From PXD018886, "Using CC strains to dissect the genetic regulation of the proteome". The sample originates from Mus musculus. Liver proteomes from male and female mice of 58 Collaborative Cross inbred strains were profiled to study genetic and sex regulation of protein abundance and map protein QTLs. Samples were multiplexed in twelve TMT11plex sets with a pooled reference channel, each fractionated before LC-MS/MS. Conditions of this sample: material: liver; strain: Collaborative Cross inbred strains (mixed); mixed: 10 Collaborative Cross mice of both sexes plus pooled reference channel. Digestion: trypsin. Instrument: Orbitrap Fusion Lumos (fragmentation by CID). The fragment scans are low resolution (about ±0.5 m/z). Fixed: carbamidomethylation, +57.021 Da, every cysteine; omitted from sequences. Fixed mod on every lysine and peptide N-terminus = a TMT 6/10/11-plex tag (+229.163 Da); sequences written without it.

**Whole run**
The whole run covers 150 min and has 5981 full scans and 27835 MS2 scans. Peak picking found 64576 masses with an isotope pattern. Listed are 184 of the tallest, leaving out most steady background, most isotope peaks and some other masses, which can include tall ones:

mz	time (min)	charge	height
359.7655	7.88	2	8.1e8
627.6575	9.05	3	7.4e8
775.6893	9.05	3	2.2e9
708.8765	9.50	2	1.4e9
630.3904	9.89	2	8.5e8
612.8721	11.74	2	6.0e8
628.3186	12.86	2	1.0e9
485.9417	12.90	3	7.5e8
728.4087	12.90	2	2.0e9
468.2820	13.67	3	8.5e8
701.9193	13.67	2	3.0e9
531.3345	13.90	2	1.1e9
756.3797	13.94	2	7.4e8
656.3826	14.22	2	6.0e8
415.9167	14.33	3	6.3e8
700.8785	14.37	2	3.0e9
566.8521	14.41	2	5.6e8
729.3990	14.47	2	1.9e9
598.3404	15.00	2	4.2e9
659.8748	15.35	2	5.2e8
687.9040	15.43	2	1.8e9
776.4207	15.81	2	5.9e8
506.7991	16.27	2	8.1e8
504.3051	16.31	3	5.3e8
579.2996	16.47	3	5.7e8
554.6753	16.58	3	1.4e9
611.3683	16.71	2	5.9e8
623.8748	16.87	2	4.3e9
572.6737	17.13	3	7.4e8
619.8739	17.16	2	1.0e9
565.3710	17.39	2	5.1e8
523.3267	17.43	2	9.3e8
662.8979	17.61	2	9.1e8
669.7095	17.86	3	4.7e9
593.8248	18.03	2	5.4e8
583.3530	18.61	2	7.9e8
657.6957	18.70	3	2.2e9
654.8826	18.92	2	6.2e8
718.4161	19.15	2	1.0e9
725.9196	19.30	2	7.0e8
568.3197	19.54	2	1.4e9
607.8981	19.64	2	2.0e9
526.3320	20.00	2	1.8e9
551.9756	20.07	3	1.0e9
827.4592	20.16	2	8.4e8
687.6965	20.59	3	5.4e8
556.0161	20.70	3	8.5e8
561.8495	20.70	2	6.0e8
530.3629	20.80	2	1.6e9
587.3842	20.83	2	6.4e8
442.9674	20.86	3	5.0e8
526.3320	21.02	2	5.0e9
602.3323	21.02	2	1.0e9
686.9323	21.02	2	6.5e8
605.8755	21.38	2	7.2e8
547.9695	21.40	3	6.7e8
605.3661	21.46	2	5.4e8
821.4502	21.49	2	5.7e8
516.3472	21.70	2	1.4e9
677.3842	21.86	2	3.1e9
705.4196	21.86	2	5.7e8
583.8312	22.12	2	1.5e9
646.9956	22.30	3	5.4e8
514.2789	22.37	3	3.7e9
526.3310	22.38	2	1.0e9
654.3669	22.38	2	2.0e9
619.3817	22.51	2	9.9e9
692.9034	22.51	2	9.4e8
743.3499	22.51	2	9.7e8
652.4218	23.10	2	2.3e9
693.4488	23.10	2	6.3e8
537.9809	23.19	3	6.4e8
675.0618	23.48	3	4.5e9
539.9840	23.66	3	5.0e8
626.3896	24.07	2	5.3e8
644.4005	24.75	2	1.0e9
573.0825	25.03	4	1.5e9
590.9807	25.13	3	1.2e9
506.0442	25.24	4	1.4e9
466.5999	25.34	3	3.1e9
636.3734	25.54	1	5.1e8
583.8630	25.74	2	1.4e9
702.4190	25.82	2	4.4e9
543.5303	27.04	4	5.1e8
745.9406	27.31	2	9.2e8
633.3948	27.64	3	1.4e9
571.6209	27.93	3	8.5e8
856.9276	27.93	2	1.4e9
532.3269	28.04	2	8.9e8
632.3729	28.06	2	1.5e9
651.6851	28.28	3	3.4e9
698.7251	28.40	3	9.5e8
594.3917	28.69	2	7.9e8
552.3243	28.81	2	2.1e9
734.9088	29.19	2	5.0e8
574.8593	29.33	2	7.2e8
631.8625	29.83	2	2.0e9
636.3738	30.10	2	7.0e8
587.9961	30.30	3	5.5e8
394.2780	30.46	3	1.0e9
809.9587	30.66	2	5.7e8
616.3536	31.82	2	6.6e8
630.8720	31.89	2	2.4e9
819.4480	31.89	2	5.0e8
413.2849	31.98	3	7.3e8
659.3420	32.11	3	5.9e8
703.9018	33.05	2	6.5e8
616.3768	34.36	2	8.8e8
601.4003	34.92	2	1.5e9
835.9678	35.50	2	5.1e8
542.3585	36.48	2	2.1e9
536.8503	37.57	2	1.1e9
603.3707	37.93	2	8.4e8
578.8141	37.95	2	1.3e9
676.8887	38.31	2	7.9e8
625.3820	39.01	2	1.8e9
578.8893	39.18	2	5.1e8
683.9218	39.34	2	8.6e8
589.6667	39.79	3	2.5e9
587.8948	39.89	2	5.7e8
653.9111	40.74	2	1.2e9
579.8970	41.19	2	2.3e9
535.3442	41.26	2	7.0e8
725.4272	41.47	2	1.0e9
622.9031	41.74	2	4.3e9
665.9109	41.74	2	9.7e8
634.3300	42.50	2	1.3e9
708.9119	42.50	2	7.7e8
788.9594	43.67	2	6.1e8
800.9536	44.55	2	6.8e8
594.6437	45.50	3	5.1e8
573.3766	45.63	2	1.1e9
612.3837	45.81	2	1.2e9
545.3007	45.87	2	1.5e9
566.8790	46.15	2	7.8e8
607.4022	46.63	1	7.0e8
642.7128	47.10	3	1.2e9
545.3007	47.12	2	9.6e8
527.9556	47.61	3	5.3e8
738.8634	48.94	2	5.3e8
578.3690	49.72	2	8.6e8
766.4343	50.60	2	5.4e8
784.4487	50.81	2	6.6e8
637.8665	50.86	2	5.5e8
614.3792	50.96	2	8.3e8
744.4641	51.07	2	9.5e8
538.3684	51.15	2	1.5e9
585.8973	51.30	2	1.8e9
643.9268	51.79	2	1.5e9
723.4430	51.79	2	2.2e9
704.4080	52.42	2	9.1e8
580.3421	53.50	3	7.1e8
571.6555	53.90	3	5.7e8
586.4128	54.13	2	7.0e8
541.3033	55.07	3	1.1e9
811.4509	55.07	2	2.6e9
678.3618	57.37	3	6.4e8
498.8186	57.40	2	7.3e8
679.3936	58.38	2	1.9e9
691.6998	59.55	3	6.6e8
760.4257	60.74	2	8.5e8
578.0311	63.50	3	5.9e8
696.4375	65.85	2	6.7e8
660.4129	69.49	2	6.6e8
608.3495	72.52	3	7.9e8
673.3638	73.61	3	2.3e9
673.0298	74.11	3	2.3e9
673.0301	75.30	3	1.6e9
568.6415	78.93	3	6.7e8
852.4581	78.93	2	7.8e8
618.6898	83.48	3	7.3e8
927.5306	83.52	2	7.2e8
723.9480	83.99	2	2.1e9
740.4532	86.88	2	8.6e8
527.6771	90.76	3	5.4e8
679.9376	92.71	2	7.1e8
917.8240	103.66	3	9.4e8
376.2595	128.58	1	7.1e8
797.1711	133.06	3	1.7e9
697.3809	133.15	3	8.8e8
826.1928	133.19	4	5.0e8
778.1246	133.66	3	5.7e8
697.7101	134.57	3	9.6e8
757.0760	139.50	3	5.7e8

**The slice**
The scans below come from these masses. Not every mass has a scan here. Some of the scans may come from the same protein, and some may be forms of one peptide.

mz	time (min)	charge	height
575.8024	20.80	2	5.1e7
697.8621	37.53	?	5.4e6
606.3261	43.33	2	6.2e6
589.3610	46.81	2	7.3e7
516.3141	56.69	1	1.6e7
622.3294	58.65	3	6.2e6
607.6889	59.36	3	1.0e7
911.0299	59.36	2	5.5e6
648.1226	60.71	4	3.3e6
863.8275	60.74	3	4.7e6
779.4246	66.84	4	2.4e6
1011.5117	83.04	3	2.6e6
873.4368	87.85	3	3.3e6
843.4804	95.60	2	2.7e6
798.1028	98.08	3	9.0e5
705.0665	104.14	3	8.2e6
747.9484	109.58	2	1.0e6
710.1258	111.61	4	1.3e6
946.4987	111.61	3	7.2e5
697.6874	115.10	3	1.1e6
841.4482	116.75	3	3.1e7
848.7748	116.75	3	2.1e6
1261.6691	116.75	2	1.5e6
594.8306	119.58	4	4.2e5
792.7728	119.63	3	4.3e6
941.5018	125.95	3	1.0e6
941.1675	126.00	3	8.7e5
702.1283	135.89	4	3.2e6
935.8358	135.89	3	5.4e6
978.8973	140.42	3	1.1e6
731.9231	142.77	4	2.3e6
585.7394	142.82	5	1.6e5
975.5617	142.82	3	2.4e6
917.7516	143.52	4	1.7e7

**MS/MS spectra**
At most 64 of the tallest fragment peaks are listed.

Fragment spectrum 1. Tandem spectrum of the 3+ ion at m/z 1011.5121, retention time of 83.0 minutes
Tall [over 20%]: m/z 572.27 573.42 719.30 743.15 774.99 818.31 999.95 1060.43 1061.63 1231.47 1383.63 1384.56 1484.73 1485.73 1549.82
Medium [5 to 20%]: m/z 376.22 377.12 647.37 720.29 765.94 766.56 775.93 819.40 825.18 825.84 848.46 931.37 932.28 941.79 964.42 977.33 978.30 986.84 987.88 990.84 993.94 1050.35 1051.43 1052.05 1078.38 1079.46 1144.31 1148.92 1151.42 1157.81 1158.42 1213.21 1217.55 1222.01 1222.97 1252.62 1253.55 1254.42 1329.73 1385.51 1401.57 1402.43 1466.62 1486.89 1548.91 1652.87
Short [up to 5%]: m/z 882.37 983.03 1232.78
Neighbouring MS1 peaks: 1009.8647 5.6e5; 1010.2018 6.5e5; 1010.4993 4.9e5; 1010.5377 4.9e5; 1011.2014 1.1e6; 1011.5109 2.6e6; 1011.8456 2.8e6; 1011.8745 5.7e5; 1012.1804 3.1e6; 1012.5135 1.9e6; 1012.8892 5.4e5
Identified fragments: 376.22 (y1), 572.27 (y3), 719.30 (y4), 848.46 (y5), 1050.35 (y7), 1151.42 (y8), 1252.62 (y9), 774.99 (y12^2), 825.84 (y13^2), 986.84 (y15^2), 1051.43 (y16^2), 818.31 (b6), 931.37 (b7), 1060.43 (b8), 1383.63 (b10), 1484.73 (b11), 743.15 (b11^2), 1652.87 (b13), 941.79 (b15^2), 1157.81 (b19^2), 1231.47 (b20^2), 765.94 (y12-18^2), 1466.62 (b11-18), 932.28 (b15-18^2), 983.03 (b16-18^2), 1222.01 (b20-18^2), 1148.92 (b19-18^2 or b19-17^2), 573.42 (y3 iso1), 819.40 (b6 iso1), 1253.55 (y9 iso1)
Peptide candidates:
1. SVSDSILECYTPAQTTSDEFPVK: near certain
Source protein: Hepatocyte growth factor receptor (Met, P16056)

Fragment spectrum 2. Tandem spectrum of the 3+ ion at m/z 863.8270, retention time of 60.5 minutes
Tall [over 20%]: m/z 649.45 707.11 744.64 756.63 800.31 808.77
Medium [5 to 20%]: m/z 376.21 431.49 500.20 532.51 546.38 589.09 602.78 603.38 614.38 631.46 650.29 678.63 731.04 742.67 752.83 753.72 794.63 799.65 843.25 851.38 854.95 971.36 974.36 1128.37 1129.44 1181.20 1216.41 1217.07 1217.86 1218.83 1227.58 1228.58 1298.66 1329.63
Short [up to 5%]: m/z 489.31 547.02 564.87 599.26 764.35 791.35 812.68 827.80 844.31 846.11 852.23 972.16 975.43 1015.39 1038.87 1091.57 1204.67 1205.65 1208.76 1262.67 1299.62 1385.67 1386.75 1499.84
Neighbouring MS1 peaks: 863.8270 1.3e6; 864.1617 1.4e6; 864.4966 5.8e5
Identified fragments: 376.21 (y1), 489.31 (y2), 649.45 (y3), 764.35 (y4), 974.36 (y6), 1385.67 (y10), 1038.87 (y14^2), 1091.57 (b6), 546.38 (b6^2), 1204.67 (b7), 602.78 (b7^2), 744.64 (b10^2), 808.77 (b11^2), 971.36 (b14^2), 799.65 (b11-18^2), 631.46 (b8^2 or y3-18), 650.29 (y3 iso1)
Peptide candidates:
1. ANVKGYLGPEQLPDCLK: near certain
Source protein: Malate dehydrogenase, mitochondrial (Mdh2, P08249)

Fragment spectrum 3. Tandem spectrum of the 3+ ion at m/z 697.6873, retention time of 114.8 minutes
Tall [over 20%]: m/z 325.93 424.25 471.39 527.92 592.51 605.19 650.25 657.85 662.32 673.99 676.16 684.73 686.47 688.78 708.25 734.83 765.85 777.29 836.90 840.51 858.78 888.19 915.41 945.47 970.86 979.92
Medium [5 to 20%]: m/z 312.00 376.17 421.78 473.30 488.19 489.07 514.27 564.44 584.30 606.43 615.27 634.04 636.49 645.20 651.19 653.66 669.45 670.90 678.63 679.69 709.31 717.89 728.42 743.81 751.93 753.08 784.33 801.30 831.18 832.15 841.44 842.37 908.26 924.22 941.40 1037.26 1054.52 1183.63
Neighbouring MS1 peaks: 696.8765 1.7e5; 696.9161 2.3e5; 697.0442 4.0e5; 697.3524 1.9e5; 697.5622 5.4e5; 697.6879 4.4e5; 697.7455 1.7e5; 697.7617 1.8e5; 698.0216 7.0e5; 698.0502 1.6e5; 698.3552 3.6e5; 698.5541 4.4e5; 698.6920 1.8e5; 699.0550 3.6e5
Identified fragments: 605.19 (y5), 676.16 (y6), 777.29 (y7), 908.26 (y8), 1037.26 (y9), 514.27 (b4), 615.27 (b5), 728.42 (b6), 941.40 (b8), 471.39 (b8^2), 1054.52 (b9), 527.92 (b9^2), 1183.63 (b10), 592.51 (b10^2), 657.85 (b11^2), 743.81 (b13^2), 801.30 (b14^2), 858.78 (b15^2), 915.41 (b16^2), 979.92 (b17^2), 734.83 (b13-18^2), 970.86 (b17-18^2)
Peptide candidates:
1. GAGVTLNVLEMTADDLEN: very likely
Source protein: UDP-glucuronosyltransferase 1A9 (Ugt1a9, Q62452) (or a close relative)

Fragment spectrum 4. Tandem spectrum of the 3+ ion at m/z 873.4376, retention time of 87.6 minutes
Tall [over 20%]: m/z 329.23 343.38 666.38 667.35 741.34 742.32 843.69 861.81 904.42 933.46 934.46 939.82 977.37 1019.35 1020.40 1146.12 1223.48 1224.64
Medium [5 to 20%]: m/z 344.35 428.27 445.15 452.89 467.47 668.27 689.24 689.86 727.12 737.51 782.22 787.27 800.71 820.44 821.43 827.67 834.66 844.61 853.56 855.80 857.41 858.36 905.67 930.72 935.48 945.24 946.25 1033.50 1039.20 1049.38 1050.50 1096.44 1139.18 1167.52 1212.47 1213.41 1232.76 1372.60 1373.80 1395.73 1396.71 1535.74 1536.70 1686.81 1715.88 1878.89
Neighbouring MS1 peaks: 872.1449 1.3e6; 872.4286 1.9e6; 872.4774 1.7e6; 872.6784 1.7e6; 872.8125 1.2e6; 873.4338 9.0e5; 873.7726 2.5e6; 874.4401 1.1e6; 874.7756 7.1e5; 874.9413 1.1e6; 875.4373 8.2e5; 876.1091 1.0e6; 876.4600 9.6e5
Identified fragments: 329.23 (y3), 428.27 (y4), 741.34 (y7), 904.42 (y8), 452.89 (y8^2), 1019.35 (y9), 1223.48 (y11), 737.51 (y13^2), 843.69 (y15^2), 977.37 (y18^2), 343.38 (b1), 666.38 (b4), 820.44 (b6), 933.46 (b7), 467.47 (b7^2), 1232.76 (b10), 1395.73 (b11), 727.12 (b12^2), 800.71 (b13^2), 939.82 (b15^2), 930.72 (b15-18^2), 689.86 (b11-18^2 or b11-17^2), 667.35 (b4 iso1), 742.32 (y7 iso1), 934.46 (b7 iso1), 1020.40 (y9 iso1), 1396.71 (b11 iso1)
Peptide candidates:
1. LPPEPGLPDSYGFDYPTDVGPR: near certain
Source protein: Ribonucleoprotein PTB-binding 1 (Raver1, Q9CW46)

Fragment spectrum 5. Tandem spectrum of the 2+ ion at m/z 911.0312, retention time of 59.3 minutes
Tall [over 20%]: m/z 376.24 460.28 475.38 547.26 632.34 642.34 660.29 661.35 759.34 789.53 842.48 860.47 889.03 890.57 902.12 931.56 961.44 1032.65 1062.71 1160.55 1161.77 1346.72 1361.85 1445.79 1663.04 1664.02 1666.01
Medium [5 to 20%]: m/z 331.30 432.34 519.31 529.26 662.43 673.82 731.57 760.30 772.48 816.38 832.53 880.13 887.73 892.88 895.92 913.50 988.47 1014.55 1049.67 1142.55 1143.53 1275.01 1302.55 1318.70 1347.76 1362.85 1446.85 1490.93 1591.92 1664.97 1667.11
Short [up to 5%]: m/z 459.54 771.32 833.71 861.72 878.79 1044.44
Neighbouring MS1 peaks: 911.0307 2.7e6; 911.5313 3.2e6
Identified fragments: 376.24 (y1), 475.38 (y2), 789.53 (y4), 890.57 (y5), 961.44 (y6), 1062.71 (y7), 1161.77 (y8), 1361.85 (y10), 1490.93 (y11), 331.30 (b1), 460.28 (b2), 547.26 (b3), 660.29 (b4), 759.34 (b5), 860.47 (b6), 931.56 (b7), 1032.65 (b8), 1160.55 (b9), 1346.72 (b10), 1445.79 (b11), 772.48 (y4-17), 529.26 (b3-18), 642.34 (b4-18), 842.48 (b6-18), 913.50 (b7-18), 1014.55 (b8-18), 1142.55 (b9-18), 432.34 (a2), 519.31 (a3), 632.34 (a4), 731.57 (a5), 832.53 (a6), 1318.70 (a10), 902.12 (precursor-18^2), 760.30 (b5 iso1), 1347.76 (b10 iso1), 1362.85 (y10 iso1), 1446.85 (b11 iso1)
Peptide candidates:
1. TESIVTATQWVK: near certain
Source protein: Retinol dehydrogenase 16 (Rdh16, O54909)

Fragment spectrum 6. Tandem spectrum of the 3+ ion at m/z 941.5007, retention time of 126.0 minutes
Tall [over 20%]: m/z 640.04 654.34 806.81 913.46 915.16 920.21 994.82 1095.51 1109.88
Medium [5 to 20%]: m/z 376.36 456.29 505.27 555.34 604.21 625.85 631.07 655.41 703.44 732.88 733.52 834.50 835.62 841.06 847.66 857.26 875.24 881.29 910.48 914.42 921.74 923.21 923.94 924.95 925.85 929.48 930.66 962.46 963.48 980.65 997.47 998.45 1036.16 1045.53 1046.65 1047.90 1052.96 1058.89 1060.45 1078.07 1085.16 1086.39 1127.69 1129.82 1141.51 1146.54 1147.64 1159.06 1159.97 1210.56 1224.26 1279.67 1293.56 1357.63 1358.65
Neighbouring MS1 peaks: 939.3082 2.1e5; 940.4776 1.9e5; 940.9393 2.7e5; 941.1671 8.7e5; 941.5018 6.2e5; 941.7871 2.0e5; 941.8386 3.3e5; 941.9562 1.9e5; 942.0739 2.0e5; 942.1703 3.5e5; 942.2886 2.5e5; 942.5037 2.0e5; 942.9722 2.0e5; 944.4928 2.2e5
Identified fragments: 505.27 (y2), 604.21 (y3), 703.44 (y4), 834.50 (y5), 962.46 (y6), 1210.56 (y8), 1357.63 (y9), 841.06 (y11^2), 1036.16 (y15^2), 456.29 (b2), 555.34 (b3), 654.34 (b4), 997.47 (b7), 1141.51 (b9), 640.04 (b10^2), 732.88 (b11^2), 806.81 (b12^2), 857.26 (b13^2), 930.66 (b14^2), 994.82 (b15^2), 1060.45 (b16^2), 1109.88 (b17^2), 1159.06 (b18^2), 631.07 (b10-18^2), 376.36 (y1 or b5^2), 655.41 (b4 iso1), 835.62 (y5 iso1), 963.48 (y6 iso1), 1358.65 (y9 iso1)
Peptide candidates:
1. LLVVPMDGSHWFTM[Oxidation]QMVVEK as its M+1 isotope: likely
2. LLVVPMDGSHWFTM[Oxidation]Q[Deamidated]MVVEK: long shot
Either deamidation, or the instrument picked a heavier isotope.
Source protein: UDP-glucuronosyltransferase 1A9 (Ugt1a9, Q62452)

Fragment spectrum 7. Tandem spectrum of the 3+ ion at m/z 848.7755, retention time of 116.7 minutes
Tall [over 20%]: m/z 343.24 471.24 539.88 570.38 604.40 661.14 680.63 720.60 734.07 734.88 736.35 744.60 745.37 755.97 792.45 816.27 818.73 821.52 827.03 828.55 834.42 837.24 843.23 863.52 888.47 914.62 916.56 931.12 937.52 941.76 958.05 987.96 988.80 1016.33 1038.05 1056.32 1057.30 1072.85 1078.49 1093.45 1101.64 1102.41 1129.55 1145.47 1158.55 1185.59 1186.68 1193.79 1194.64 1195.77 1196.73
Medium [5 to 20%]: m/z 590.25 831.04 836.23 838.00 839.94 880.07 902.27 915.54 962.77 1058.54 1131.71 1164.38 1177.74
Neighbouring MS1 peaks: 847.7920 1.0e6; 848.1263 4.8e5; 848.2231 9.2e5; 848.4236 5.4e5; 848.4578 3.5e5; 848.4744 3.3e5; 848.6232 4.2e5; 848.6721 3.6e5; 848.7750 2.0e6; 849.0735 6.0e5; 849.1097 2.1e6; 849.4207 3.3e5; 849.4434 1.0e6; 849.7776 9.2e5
Identified fragments: no ion series assigned
Peptide candidates: no confident match

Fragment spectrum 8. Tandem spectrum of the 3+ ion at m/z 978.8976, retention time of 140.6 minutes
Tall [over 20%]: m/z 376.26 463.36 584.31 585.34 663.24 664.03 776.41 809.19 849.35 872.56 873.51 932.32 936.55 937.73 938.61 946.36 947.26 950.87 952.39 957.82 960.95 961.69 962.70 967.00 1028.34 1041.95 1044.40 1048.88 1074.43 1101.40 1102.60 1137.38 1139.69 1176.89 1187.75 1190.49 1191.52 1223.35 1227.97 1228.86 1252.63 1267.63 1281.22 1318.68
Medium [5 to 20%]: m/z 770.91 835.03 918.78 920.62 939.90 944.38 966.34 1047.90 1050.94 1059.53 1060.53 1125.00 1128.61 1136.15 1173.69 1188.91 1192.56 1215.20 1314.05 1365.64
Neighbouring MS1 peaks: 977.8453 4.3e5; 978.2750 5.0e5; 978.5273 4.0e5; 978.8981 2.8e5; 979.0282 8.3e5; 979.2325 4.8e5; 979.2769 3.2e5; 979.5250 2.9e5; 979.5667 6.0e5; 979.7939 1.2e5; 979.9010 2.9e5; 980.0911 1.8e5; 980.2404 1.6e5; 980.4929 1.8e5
Identified fragments: 376.26 (y1), 463.36 (y2), 663.24 (y4), 776.41 (y5), 1318.68 (y9), 938.61 (y14^2), 584.31 (b3), 849.35 (b6), 946.36 (b7), 1059.53 (b8), 1190.49 (b9), 809.19 (b13^2), 585.34 (b3 iso1), 1191.52 (b9 iso1)
Peptide candidates:
1. LLQPPAPIMPLDTNW[Dioxidation]PLLTVSK: long shot
Source protein: Coatomer subunit alpha (Copa, Q8CIE6), if the peptide is right

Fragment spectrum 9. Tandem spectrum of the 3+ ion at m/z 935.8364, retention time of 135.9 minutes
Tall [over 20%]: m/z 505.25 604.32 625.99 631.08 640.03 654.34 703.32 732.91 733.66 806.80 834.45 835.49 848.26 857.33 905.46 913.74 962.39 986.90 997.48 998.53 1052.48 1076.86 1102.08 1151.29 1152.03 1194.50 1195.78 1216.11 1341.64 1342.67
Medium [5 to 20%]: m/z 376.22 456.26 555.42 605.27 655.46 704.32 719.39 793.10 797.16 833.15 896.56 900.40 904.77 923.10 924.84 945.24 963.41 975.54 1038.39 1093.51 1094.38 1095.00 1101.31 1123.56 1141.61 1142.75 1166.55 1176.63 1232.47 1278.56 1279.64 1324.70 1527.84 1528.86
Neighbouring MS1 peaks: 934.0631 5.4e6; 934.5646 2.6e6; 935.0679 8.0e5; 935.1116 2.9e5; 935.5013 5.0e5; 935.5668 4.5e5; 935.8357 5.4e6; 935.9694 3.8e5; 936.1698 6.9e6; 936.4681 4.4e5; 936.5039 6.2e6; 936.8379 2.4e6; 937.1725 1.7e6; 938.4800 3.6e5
Identified fragments: 376.22 (y1), 505.25 (y2), 604.32 (y3), 703.32 (y4), 834.45 (y5), 1093.51 (y7), 1194.50 (y8), 1341.64 (y9), 1527.84 (y10), 833.15 (y11^2), 904.77 (y13^2), 1076.86 (y16^2), 1232.47 (y19^2), 456.26 (b2), 555.42 (b3), 654.34 (b4), 997.48 (b7), 1141.61 (b9), 1278.56 (b10), 640.03 (b10^2), 732.91 (b11^2), 806.80 (b12^2), 857.33 (b13^2), 986.90 (b15^2), 1052.48 (b16^2), 1151.29 (b18^2), 1216.11 (b19^2), 1176.63 (y8-18), 1324.70 (y9-17), 1166.55 (y18-18^2), 1123.56 (b9-18), 797.16 (b12-18^2), 962.39 (y6 or y14^2), 605.27 (y3 iso1), 655.46 (b4 iso1), 704.32 (y4 iso1), 835.49 (y5 iso1), 1094.38 (y7 iso1), 1342.67 (y9 iso1), 1528.86 (y10 iso1)
Peptide candidates:
1. LLVVPMDGSHWFTMQMVVEK: near certain
Source protein: UDP-glucuronosyltransferase 1A9 (Ugt1a9, Q62452)

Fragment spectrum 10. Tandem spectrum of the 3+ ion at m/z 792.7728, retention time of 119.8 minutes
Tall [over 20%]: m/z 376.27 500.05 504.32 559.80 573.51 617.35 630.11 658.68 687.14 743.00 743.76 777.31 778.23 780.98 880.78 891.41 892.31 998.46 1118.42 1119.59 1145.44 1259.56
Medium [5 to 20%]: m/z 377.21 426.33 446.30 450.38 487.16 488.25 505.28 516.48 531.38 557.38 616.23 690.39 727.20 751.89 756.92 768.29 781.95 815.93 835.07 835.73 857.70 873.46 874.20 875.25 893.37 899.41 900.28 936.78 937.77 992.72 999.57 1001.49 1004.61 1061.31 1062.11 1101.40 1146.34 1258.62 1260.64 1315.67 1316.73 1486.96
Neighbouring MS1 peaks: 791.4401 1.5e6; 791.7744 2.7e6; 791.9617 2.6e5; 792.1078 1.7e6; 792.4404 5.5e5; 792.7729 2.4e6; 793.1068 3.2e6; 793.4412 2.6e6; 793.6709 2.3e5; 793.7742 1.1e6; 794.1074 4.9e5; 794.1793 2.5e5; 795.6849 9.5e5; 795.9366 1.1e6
Identified fragments: 376.27 (y1), 504.32 (y2), 617.35 (y3), 777.31 (y4), 891.41 (y5), 446.30 (y5^2), 1004.61 (y6), 1061.31 (y7), 531.38 (y7^2), 1118.42 (y8), 559.80 (y8^2), 616.23 (y9^2), 426.33 (b2), 557.38 (b3), 768.29 (b5), 899.41 (b6), 450.38 (b6^2), 998.46 (b7), 1145.44 (b8), 573.51 (b8^2), 1258.62 (b9), 630.11 (b9^2), 1315.67 (b10), 658.68 (b10^2), 687.14 (b11^2), 743.76 (b12^2), 880.78 (b14^2), 936.78 (b15^2), 1001.49 (b16^2), 487.16 (y2-17), 873.46 (y5-18), 377.21 (y1 iso1), 505.28 (y2 iso1), 892.31 (y5 iso1), 999.57 (b7 iso1), 1146.34 (b8 iso1)
Peptide candidates:
1. PVMPNMVFIGGINCLQK: near certain
Source protein: UDP-glucuronosyltransferase 1A9 (Ugt1a9, Q62452)

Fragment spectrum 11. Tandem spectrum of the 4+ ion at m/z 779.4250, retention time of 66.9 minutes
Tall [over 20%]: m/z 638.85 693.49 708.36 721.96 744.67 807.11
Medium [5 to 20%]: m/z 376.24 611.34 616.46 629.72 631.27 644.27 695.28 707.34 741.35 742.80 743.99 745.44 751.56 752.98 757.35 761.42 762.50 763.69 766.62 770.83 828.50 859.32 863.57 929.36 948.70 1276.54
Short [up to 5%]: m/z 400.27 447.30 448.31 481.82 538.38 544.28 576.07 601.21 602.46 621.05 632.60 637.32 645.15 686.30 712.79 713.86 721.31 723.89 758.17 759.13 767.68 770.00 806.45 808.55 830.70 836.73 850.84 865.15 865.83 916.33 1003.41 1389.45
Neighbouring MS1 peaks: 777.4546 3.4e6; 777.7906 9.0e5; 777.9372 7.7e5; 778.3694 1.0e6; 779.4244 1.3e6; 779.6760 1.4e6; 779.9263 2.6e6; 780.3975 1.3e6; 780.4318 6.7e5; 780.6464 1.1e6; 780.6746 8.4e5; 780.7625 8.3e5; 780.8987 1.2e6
Identified fragments: 376.24 (y1), 602.46 (y3), 693.49 (y11^2), 721.96 (y12^2), 807.11 (y14^2), 863.57 (y15^2), 948.70 (y17^2), 400.27 (b2), 544.28 (b4), 631.27 (b5), 859.32 (b7), 916.33 (b8), 1003.41 (b9), 1276.54 (b12), 638.85 (b12^2), 695.28 (b13^2), 751.56 (b14^2), 808.55 (y5-18)
Peptide candidates:
1. AVGSSPMGSSEGLLGLGPGPNGHSHLLK: near certain
Source protein: Ribonucleoprotein PTB-binding 1 (Raver1, Q9CW46)

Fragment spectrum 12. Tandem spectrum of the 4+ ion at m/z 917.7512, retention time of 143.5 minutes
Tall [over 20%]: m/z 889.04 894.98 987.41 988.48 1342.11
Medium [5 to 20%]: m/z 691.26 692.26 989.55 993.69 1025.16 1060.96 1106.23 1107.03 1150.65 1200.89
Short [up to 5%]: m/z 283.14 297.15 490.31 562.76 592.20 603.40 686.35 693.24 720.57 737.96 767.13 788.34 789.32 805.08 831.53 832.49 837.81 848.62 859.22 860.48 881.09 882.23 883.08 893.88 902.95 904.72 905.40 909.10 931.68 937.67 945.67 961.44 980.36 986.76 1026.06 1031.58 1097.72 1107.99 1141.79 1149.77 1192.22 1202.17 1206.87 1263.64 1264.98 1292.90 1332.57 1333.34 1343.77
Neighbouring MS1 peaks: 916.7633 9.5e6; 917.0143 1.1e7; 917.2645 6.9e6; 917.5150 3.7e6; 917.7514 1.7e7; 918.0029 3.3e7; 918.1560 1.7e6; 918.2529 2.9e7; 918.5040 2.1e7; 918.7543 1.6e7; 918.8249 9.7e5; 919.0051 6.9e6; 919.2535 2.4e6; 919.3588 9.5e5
Identified fragments: no ion series assigned
Peptide candidates: no reliable match

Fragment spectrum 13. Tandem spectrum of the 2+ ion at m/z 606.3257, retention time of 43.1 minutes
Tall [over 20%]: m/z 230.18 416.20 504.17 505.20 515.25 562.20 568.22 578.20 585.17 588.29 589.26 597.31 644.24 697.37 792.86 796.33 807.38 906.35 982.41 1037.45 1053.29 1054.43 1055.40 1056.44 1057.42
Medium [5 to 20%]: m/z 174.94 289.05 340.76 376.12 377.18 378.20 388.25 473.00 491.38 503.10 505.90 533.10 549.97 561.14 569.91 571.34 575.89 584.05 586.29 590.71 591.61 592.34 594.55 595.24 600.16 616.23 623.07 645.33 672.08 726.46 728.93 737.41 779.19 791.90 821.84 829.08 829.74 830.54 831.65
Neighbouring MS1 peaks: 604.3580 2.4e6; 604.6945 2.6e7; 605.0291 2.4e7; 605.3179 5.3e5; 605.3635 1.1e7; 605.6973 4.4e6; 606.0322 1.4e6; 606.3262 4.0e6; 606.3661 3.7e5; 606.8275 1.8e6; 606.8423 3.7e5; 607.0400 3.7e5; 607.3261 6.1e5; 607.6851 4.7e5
Identified fragments: 174.94 (y1), 568.22 (y4), 697.37 (y5), 796.33 (y6), 416.20 (b1), 515.25 (b2), 644.24 (b3), 807.38 (b4), 906.35 (b5), 1037.45 (b6), 289.05 (y2-17), 388.25 (a1), 616.23 (a3), 597.31 (precursor-18^2), 645.33 (b3 iso1)
Peptide candidates:
1. WVEYVMR: near certain
Source protein: UDP-glucuronosyltransferase 1A9 (Ugt1a9, Q62452) (or a close relative)

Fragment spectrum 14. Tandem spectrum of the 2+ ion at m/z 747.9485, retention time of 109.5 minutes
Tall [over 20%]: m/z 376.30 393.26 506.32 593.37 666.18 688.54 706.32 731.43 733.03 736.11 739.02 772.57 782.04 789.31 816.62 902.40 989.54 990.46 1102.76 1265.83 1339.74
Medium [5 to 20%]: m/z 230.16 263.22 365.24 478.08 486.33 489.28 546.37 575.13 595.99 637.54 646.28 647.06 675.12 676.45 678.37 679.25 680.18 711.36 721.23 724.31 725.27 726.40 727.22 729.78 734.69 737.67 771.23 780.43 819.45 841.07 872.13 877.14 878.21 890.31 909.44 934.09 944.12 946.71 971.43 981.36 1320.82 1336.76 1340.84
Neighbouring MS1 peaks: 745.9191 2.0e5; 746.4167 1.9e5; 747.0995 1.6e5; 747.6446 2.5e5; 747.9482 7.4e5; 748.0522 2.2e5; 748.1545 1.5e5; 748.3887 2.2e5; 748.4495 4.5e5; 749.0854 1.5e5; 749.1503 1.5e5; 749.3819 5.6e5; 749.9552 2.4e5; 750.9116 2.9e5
Identified fragments: 789.31 (y7), 989.54 (y9), 1102.76 (y10), 593.37 (b3), 706.32 (b4), 1320.82 (b10), 365.24 (a1), 678.37 (a4), 393.26 (y3 or b1), 489.28 (y4-17 or b2-17), 506.32 (y4 or b2), 739.02 (precursor-18^2), 990.46 (y9 iso1)
Peptide candidates:
1. YLSLPSVIFAR: near certain
Source protein: a variant or close relative of UDP-glucuronosyltransferase 1A9 (Ugt1a9, Q62452)

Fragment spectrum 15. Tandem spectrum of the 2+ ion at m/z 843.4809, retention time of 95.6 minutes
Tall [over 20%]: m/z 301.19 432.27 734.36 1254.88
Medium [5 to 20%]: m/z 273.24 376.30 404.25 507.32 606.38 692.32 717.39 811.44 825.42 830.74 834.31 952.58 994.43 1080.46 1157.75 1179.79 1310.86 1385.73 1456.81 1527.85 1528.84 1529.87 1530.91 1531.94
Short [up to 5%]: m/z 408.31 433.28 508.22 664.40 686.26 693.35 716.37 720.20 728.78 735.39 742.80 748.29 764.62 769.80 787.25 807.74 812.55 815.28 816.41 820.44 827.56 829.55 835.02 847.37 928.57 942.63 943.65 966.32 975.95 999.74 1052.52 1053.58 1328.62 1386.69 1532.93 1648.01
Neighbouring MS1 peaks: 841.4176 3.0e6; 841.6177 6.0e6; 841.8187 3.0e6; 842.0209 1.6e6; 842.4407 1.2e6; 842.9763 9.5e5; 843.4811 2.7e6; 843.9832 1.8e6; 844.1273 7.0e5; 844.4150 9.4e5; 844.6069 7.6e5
Identified fragments: 376.30 (y1), 507.32 (y2), 606.38 (y3), 734.36 (y4), 847.37 (y5), 994.43 (y6), 1157.75 (y7), 1254.88 (y8), 1385.73 (y9), 301.19 (b1), 432.27 (b2), 692.32 (b4), 952.58 (b6), 1080.46 (b7), 1179.79 (b8), 1310.86 (b9), 716.37 (y4-18), 717.39 (y4-17), 829.55 (y5-18), 273.24 (a1), 404.25 (a2), 664.40 (a4), 811.44 (a5), 1052.52 (a7), 834.31 (precursor-18^2), 433.28 (b2 iso1), 508.22 (y2 iso1), 735.39 (y4 iso1), 1386.69 (y9 iso1)
Peptide candidates:
1. AMPYFIQVMK: near certain
Source protein: Clathrin heavy chain 1 (Cltc, Q68FD5)

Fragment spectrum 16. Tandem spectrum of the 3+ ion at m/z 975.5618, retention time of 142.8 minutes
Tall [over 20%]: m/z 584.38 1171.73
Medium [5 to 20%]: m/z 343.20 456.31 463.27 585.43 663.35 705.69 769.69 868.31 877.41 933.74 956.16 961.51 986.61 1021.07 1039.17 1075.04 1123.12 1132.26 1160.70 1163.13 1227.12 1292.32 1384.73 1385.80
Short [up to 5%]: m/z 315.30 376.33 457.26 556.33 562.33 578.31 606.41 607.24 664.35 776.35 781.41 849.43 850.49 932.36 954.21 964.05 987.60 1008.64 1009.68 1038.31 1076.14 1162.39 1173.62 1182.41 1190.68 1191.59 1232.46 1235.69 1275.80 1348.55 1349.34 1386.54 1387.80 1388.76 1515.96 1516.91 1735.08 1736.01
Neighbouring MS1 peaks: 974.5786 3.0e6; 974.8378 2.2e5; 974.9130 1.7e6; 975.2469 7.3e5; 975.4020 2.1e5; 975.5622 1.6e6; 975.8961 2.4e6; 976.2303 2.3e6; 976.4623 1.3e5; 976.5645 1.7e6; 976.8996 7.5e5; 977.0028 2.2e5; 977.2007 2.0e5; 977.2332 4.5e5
Identified fragments: 376.33 (y1), 463.27 (y2), 562.33 (y3), 663.35 (y4), 776.35 (y5), 986.61 (y7), 1387.80 (y10), 1735.08 (y13), 933.74 (y14^2), 343.20 (b1), 456.31 (b2), 584.38 (b3), 849.43 (b6), 1190.68 (b9), 769.69 (b12^2), 877.41 (b14^2), 1075.04 (b17^2), 1227.12 (y20-17^2), 315.30 (a1), 556.33 (a3), 868.31 (y13^2 or b14-18^2), 1123.12 (y18^2 or b18-18^2), 457.26 (b2 iso1), 585.43 (b3 iso1), 850.49 (b6 iso1), 987.60 (y7 iso1)
Peptide candidates:
1. LLQPPAPIMPLDTNWPLLTVSK, carrying a sodium ion in place of a proton (+21.982 Da) at an undetermined site: very likely
Source protein: Coatomer subunit alpha (Copa, Q8CIE6)

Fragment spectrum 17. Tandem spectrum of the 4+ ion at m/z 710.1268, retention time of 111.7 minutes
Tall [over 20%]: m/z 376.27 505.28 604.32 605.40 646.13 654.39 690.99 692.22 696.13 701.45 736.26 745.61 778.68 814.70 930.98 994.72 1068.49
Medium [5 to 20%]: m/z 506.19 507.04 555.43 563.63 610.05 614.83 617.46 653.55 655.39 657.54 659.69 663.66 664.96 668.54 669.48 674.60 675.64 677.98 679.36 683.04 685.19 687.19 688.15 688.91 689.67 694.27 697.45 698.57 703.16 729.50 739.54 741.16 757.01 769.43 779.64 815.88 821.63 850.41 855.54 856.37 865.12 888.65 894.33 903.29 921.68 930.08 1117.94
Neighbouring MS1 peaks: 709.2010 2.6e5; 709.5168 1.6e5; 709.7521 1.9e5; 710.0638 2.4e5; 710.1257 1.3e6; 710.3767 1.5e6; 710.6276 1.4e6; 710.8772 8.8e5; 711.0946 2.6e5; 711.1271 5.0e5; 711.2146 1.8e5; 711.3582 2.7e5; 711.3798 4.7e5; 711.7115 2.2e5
Relative to scan 9, the neutral mass is about 31.99 Da heavier. Shared peaks include that scan's b4, y1, y2 and y3. Moved by the same mass, divided by the ion's charge: that scan's b16^2 to 1068.49.
Identified fragments: 376.27 (y1), 505.28 (y2), 604.32 (y3), 850.41 (y5), 679.36 (y9^2), 654.39 (b4), 741.16 (b11^2), 814.70 (b12^2), 865.12 (b13^2), 994.72 (b15^2), 1068.49 (b16^2), 555.43 (b3 or y7^2), 506.19 (y2 iso1), 655.39 (b4 iso1)
Peptide candidates:
1. LLVVPM[Oxidation]DGSHWFTMQM[Oxidation]VVEK: very likely
Source protein: UDP-glucuronosyltransferase 1A9 (Ugt1a9, Q62452)

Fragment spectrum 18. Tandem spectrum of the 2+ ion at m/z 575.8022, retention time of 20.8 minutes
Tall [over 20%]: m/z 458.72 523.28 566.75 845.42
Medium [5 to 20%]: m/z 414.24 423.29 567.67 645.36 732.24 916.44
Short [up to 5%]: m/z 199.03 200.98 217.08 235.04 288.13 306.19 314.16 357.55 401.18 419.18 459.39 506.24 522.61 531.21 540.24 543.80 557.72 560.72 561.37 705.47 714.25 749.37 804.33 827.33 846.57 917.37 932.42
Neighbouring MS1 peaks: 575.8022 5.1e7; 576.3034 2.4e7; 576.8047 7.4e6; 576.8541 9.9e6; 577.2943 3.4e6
Identified fragments: 235.04 (y2), 306.19 (y3), 506.24 (y5), 645.36 (b4), 732.24 (b5), 845.42 (b6), 916.44 (b7), 217.08 (y2-18), 288.13 (y3-18), 401.18 (y4-18), 714.25 (b5-18), 566.75 (precursor-18^2), 846.57 (b6 iso1), 917.37 (b7 iso1)
Peptide candidates:
1. ACALSIAES: near certain
Source protein: Succinate dehydrogenase [ubiquinone] flavoprotein subunit, mitochondrial (Sdha, Q8K2B3)

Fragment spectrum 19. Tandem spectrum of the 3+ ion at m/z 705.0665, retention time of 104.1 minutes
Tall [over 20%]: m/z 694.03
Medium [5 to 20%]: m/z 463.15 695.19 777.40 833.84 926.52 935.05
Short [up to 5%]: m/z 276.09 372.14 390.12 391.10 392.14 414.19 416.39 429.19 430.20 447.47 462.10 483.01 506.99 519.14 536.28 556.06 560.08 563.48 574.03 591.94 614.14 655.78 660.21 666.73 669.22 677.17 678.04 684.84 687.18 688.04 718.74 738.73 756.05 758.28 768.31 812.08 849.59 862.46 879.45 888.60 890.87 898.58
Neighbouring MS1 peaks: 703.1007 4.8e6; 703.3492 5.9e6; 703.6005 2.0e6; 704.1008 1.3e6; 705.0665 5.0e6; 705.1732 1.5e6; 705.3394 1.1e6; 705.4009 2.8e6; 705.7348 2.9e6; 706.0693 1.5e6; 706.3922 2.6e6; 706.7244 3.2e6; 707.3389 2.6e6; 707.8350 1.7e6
Identified fragments: no ion series assigned
Peptide candidates: no confident match

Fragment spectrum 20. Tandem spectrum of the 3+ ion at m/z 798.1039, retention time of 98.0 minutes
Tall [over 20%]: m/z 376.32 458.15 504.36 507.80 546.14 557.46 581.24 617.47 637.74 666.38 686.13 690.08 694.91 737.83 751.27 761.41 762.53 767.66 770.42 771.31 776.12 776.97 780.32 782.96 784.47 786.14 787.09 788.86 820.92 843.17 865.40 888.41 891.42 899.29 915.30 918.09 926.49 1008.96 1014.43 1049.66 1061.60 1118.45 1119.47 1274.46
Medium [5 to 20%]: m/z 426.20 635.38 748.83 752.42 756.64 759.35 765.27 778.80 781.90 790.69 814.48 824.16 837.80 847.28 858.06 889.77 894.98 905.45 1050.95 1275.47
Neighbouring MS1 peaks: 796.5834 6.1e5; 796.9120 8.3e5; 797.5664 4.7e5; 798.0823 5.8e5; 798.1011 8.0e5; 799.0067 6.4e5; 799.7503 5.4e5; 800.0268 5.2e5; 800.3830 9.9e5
Relative to scan 10, this peptide measures about 15.99 Da heavier. Recurring here: that scan's b2, y1, y2, y3, y5, y7 and y8. Moved by the same mass, divided by the ion's charge: that scan's b5 to 784.47, b6 to 915.30, b7 to 1014.43, b8^2 to 581.24, b9^2 to 637.74.
Identified fragments: 376.32 (y1), 504.36 (y2), 617.47 (y3), 891.42 (y5), 1061.60 (y7), 1118.45 (y8), 690.08 (y10^2), 426.20 (b2), 784.47 (b5), 915.30 (b6), 1014.43 (b7), 581.24 (b8^2), 637.74 (b9^2), 666.38 (b10^2), 694.91 (b11^2), 751.27 (b12^2), 888.41 (b14^2), 1008.96 (b16^2), 759.35 (y4-18), 1119.47 (y8 iso1)
Peptide candidates:
1. PVM[Oxidation]PNMVFIGGINCLQK: toss-up
2. PVMPNM[Oxidation]VFIGGINCLQK: toss-up
The peaks do not settle the modification site.
Source protein: UDP-glucuronosyltransferase 1A9 (Ugt1a9, Q62452)

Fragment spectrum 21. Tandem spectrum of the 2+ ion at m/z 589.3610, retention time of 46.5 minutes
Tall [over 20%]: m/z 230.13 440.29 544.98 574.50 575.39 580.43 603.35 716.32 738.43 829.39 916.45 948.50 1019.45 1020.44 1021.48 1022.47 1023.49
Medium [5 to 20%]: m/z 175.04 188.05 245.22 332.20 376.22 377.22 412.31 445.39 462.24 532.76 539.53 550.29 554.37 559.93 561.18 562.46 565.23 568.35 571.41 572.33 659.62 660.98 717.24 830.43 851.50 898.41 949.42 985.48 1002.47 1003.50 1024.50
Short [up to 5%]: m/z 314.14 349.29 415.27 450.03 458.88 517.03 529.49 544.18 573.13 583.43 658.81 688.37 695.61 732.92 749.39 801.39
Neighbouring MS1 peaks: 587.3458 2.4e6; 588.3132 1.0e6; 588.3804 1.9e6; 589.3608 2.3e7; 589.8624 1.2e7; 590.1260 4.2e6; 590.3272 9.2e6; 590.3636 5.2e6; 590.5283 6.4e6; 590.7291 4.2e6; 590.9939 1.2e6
Identified fragments: 175.04 (y1), 349.29 (y3), 462.24 (y4), 738.43 (y6), 851.50 (y7), 440.29 (b2), 603.35 (b3), 716.32 (b4), 829.39 (b5), 916.45 (b6), 332.20 (y3-17), 985.48 (b7-18), 412.31 (a2), 580.43 (precursor-18^2), 717.24 (b4 iso1), 830.43 (b5 iso1)
Peptide candidates:
1. PLYILSSR: near certain
Source protein: Glucosidase 2 subunit beta (Prkcsh, O08795)

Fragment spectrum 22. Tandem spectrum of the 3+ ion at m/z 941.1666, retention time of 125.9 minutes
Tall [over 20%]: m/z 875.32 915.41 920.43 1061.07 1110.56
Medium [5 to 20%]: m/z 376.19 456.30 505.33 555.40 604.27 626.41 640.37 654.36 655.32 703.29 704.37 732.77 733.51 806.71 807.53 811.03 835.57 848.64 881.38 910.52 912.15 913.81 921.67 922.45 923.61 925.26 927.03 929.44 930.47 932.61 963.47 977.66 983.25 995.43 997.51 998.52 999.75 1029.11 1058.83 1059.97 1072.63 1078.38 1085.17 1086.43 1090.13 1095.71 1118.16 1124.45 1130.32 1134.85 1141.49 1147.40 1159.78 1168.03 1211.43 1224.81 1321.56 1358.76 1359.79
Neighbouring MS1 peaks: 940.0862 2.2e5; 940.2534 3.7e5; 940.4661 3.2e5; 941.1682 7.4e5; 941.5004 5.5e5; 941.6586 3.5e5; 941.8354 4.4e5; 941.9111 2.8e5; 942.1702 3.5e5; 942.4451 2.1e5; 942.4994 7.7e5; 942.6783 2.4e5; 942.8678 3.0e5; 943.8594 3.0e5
Relative to scan 17, this peptide measures about 16.00 Da lighter. Shared peaks include that scan's b4, y1, y2 and y3. Moved by the same mass, divided by the ion's charge: scan 17's b11^2 to 732.77, b12^2 to 806.71.
Identified fragments: 376.19 (y1), 505.33 (y2), 604.27 (y3), 703.29 (y4), 456.30 (b2), 654.36 (b4), 997.51 (b7), 1141.49 (b9), 732.77 (b11^2), 806.71 (b12^2), 930.47 (b14^2), 875.32 (y12-18^2), 626.41 (a4), 555.40 (b3 or y7^2), 655.32 (b4 iso1)
Peptide candidates:
1. LLVVPMDGSHWFTM[Oxidation]QMVVEK: likely
2. LLVVPMDGSHWFTMQM[Oxidation]VVEK: long shot
The peaks do not settle the modification site.
Source protein: UDP-glucuronosyltransferase 1A9 (Ugt1a9, Q62452)

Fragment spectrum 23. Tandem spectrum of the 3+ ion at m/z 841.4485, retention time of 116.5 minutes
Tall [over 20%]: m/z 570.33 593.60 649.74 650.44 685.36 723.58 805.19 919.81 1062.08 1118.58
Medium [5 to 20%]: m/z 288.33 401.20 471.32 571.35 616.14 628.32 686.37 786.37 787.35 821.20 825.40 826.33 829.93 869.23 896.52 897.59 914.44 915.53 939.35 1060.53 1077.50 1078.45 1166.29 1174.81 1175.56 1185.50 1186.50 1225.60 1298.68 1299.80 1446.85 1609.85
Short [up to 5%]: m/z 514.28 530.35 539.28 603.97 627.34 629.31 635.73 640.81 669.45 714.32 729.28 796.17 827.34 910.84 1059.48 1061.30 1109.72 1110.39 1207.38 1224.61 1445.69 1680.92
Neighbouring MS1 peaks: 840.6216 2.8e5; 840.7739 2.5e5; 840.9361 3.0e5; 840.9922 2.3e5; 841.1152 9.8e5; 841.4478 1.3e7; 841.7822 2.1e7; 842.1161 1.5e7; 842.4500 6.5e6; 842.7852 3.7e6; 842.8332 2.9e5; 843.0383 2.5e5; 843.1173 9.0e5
Identified fragments: 401.20 (y3), 514.28 (y4), 628.32 (y5), 685.36 (y6), 786.37 (y7), 914.44 (y9), 1077.50 (y10), 539.28 (y10^2), 1224.61 (y11), 669.45 (y12^2), 471.32 (b2), 570.33 (b3), 1185.50 (b8), 1298.68 (b9), 649.74 (b9^2), 1445.69 (b10), 723.58 (b10^2), 805.19 (b11^2), 869.23 (b13^2), 1174.81 (b19^2), 825.40 (y8-18), 896.52 (y9-18), 1059.48 (y10-18), 1060.53 (y10-17), 530.35 (y10-18^2), 714.32 (b10-18^2), 939.35 (b15-18^2 or b15-17^2), 571.35 (b3 iso1), 629.31 (y5 iso1), 686.37 (y6 iso1), 787.35 (y7 iso1), 915.53 (y9 iso1), 1186.50 (b8 iso1)
Peptide candidates:
1. IQVPNCDEIFYAGTGNLLLR: near certain
Source protein: Coatomer subunit alpha (Copa, Q8CIE6)

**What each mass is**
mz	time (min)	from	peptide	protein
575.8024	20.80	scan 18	ACALSIAES	Sdha
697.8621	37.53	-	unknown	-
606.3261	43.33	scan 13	WVEYVMR	Ugt1a9 (or a close relative)
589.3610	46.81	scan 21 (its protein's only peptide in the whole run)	PLYILSSR	Prkcsh (rests on one peptide)
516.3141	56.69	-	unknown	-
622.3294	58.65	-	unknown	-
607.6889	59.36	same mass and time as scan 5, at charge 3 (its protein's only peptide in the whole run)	TESIVTATQWVK	Rdh16 (rests on one peptide)
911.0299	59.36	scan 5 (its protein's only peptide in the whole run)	TESIVTATQWVK	Rdh16 (rests on one peptide)
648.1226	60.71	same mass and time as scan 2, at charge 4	ANVKGYLGPEQLPDCLK	Mdh2
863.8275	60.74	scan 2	ANVKGYLGPEQLPDCLK	Mdh2
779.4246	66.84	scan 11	AVGSSPMGSSEGLLGLGPGPNGHSHLLK	Raver1
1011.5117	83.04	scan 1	SVSDSILECYTPAQTTSDEFPVK	Met
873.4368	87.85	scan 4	LPPEPGLPDSYGFDYPTDVGPR	Raver1
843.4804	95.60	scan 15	AMPYFIQVMK	Cltc
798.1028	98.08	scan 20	PVM[Oxidation]PNMVFIGGINCLQK (site uncertain)	Ugt1a9
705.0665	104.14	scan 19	unknown	-
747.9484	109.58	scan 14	YLSLPSVIFAR	a variant or close relative of Ugt1a9
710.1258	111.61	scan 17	LLVVPM[Oxidation]DGSHWFTMQM[Oxidation]VVEK	Ugt1a9
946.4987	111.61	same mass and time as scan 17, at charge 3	LLVVPM[Oxidation]DGSHWFTMQM[Oxidation]VVEK	Ugt1a9
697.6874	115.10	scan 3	GAGVTLNVLEMTADDLEN	Ugt1a9 (or a close relative)
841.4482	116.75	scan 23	IQVPNCDEIFYAGTGNLLLR	Copa
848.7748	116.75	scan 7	unknown	-
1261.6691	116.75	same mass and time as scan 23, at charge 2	IQVPNCDEIFYAGTGNLLLR	Copa
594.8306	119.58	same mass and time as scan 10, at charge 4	PVMPNMVFIGGINCLQK	Ugt1a9
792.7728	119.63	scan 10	PVMPNMVFIGGINCLQK	Ugt1a9
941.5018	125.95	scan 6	LLVVPMDGSHWFTM[Oxidation]QMVVEK as its M+1 isotope (uncertain)	Ugt1a9
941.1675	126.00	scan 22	LLVVPMDGSHWFTM[Oxidation]QMVVEK (site uncertain)	Ugt1a9
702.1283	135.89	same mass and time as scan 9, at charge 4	LLVVPMDGSHWFTMQMVVEK	Ugt1a9
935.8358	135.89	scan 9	LLVVPMDGSHWFTMQMVVEK	Ugt1a9
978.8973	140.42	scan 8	LLQPPAPIMPLDTNW[Dioxidation]PLLTVSK (only a guess)	Copa, if the peptide is right
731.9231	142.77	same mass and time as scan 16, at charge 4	LLQPPAPIMPLDTNWPLLTVSK + a sodium ion in place of a proton (+21.982 Da) (site open)	Copa
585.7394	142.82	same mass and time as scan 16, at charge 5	LLQPPAPIMPLDTNWPLLTVSK with a sodium ion in place of a proton (+21.982 Da); the site is not settled	Copa
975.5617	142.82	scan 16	LLQPPAPIMPLDTNWPLLTVSK with a sodium ion in place of a proton (+21.982 Da) (unlocalised)	Copa
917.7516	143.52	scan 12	unknown	-

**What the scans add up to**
- Scans 3, 6, 9, 10, 13, 14, 17, 20 and 22: 5 peptides of UDP-glucuronosyltransferase 1A9 (Ugt1a9, Q62452) or of its close relatives.
- Scans 4 and 11: 2 peptides of Ribonucleoprotein PTB-binding 1 (Raver1, Q9CW46). These scans cover residues 583-604 and 673-700 of its 748 residues.
- Scans 16 and 23: 2 peptides of Coatomer subunit alpha (Copa, Q8CIE6). These scans cover residues 448-467 and 794-815 of its 1224 residues. Scan 8 may belong here too.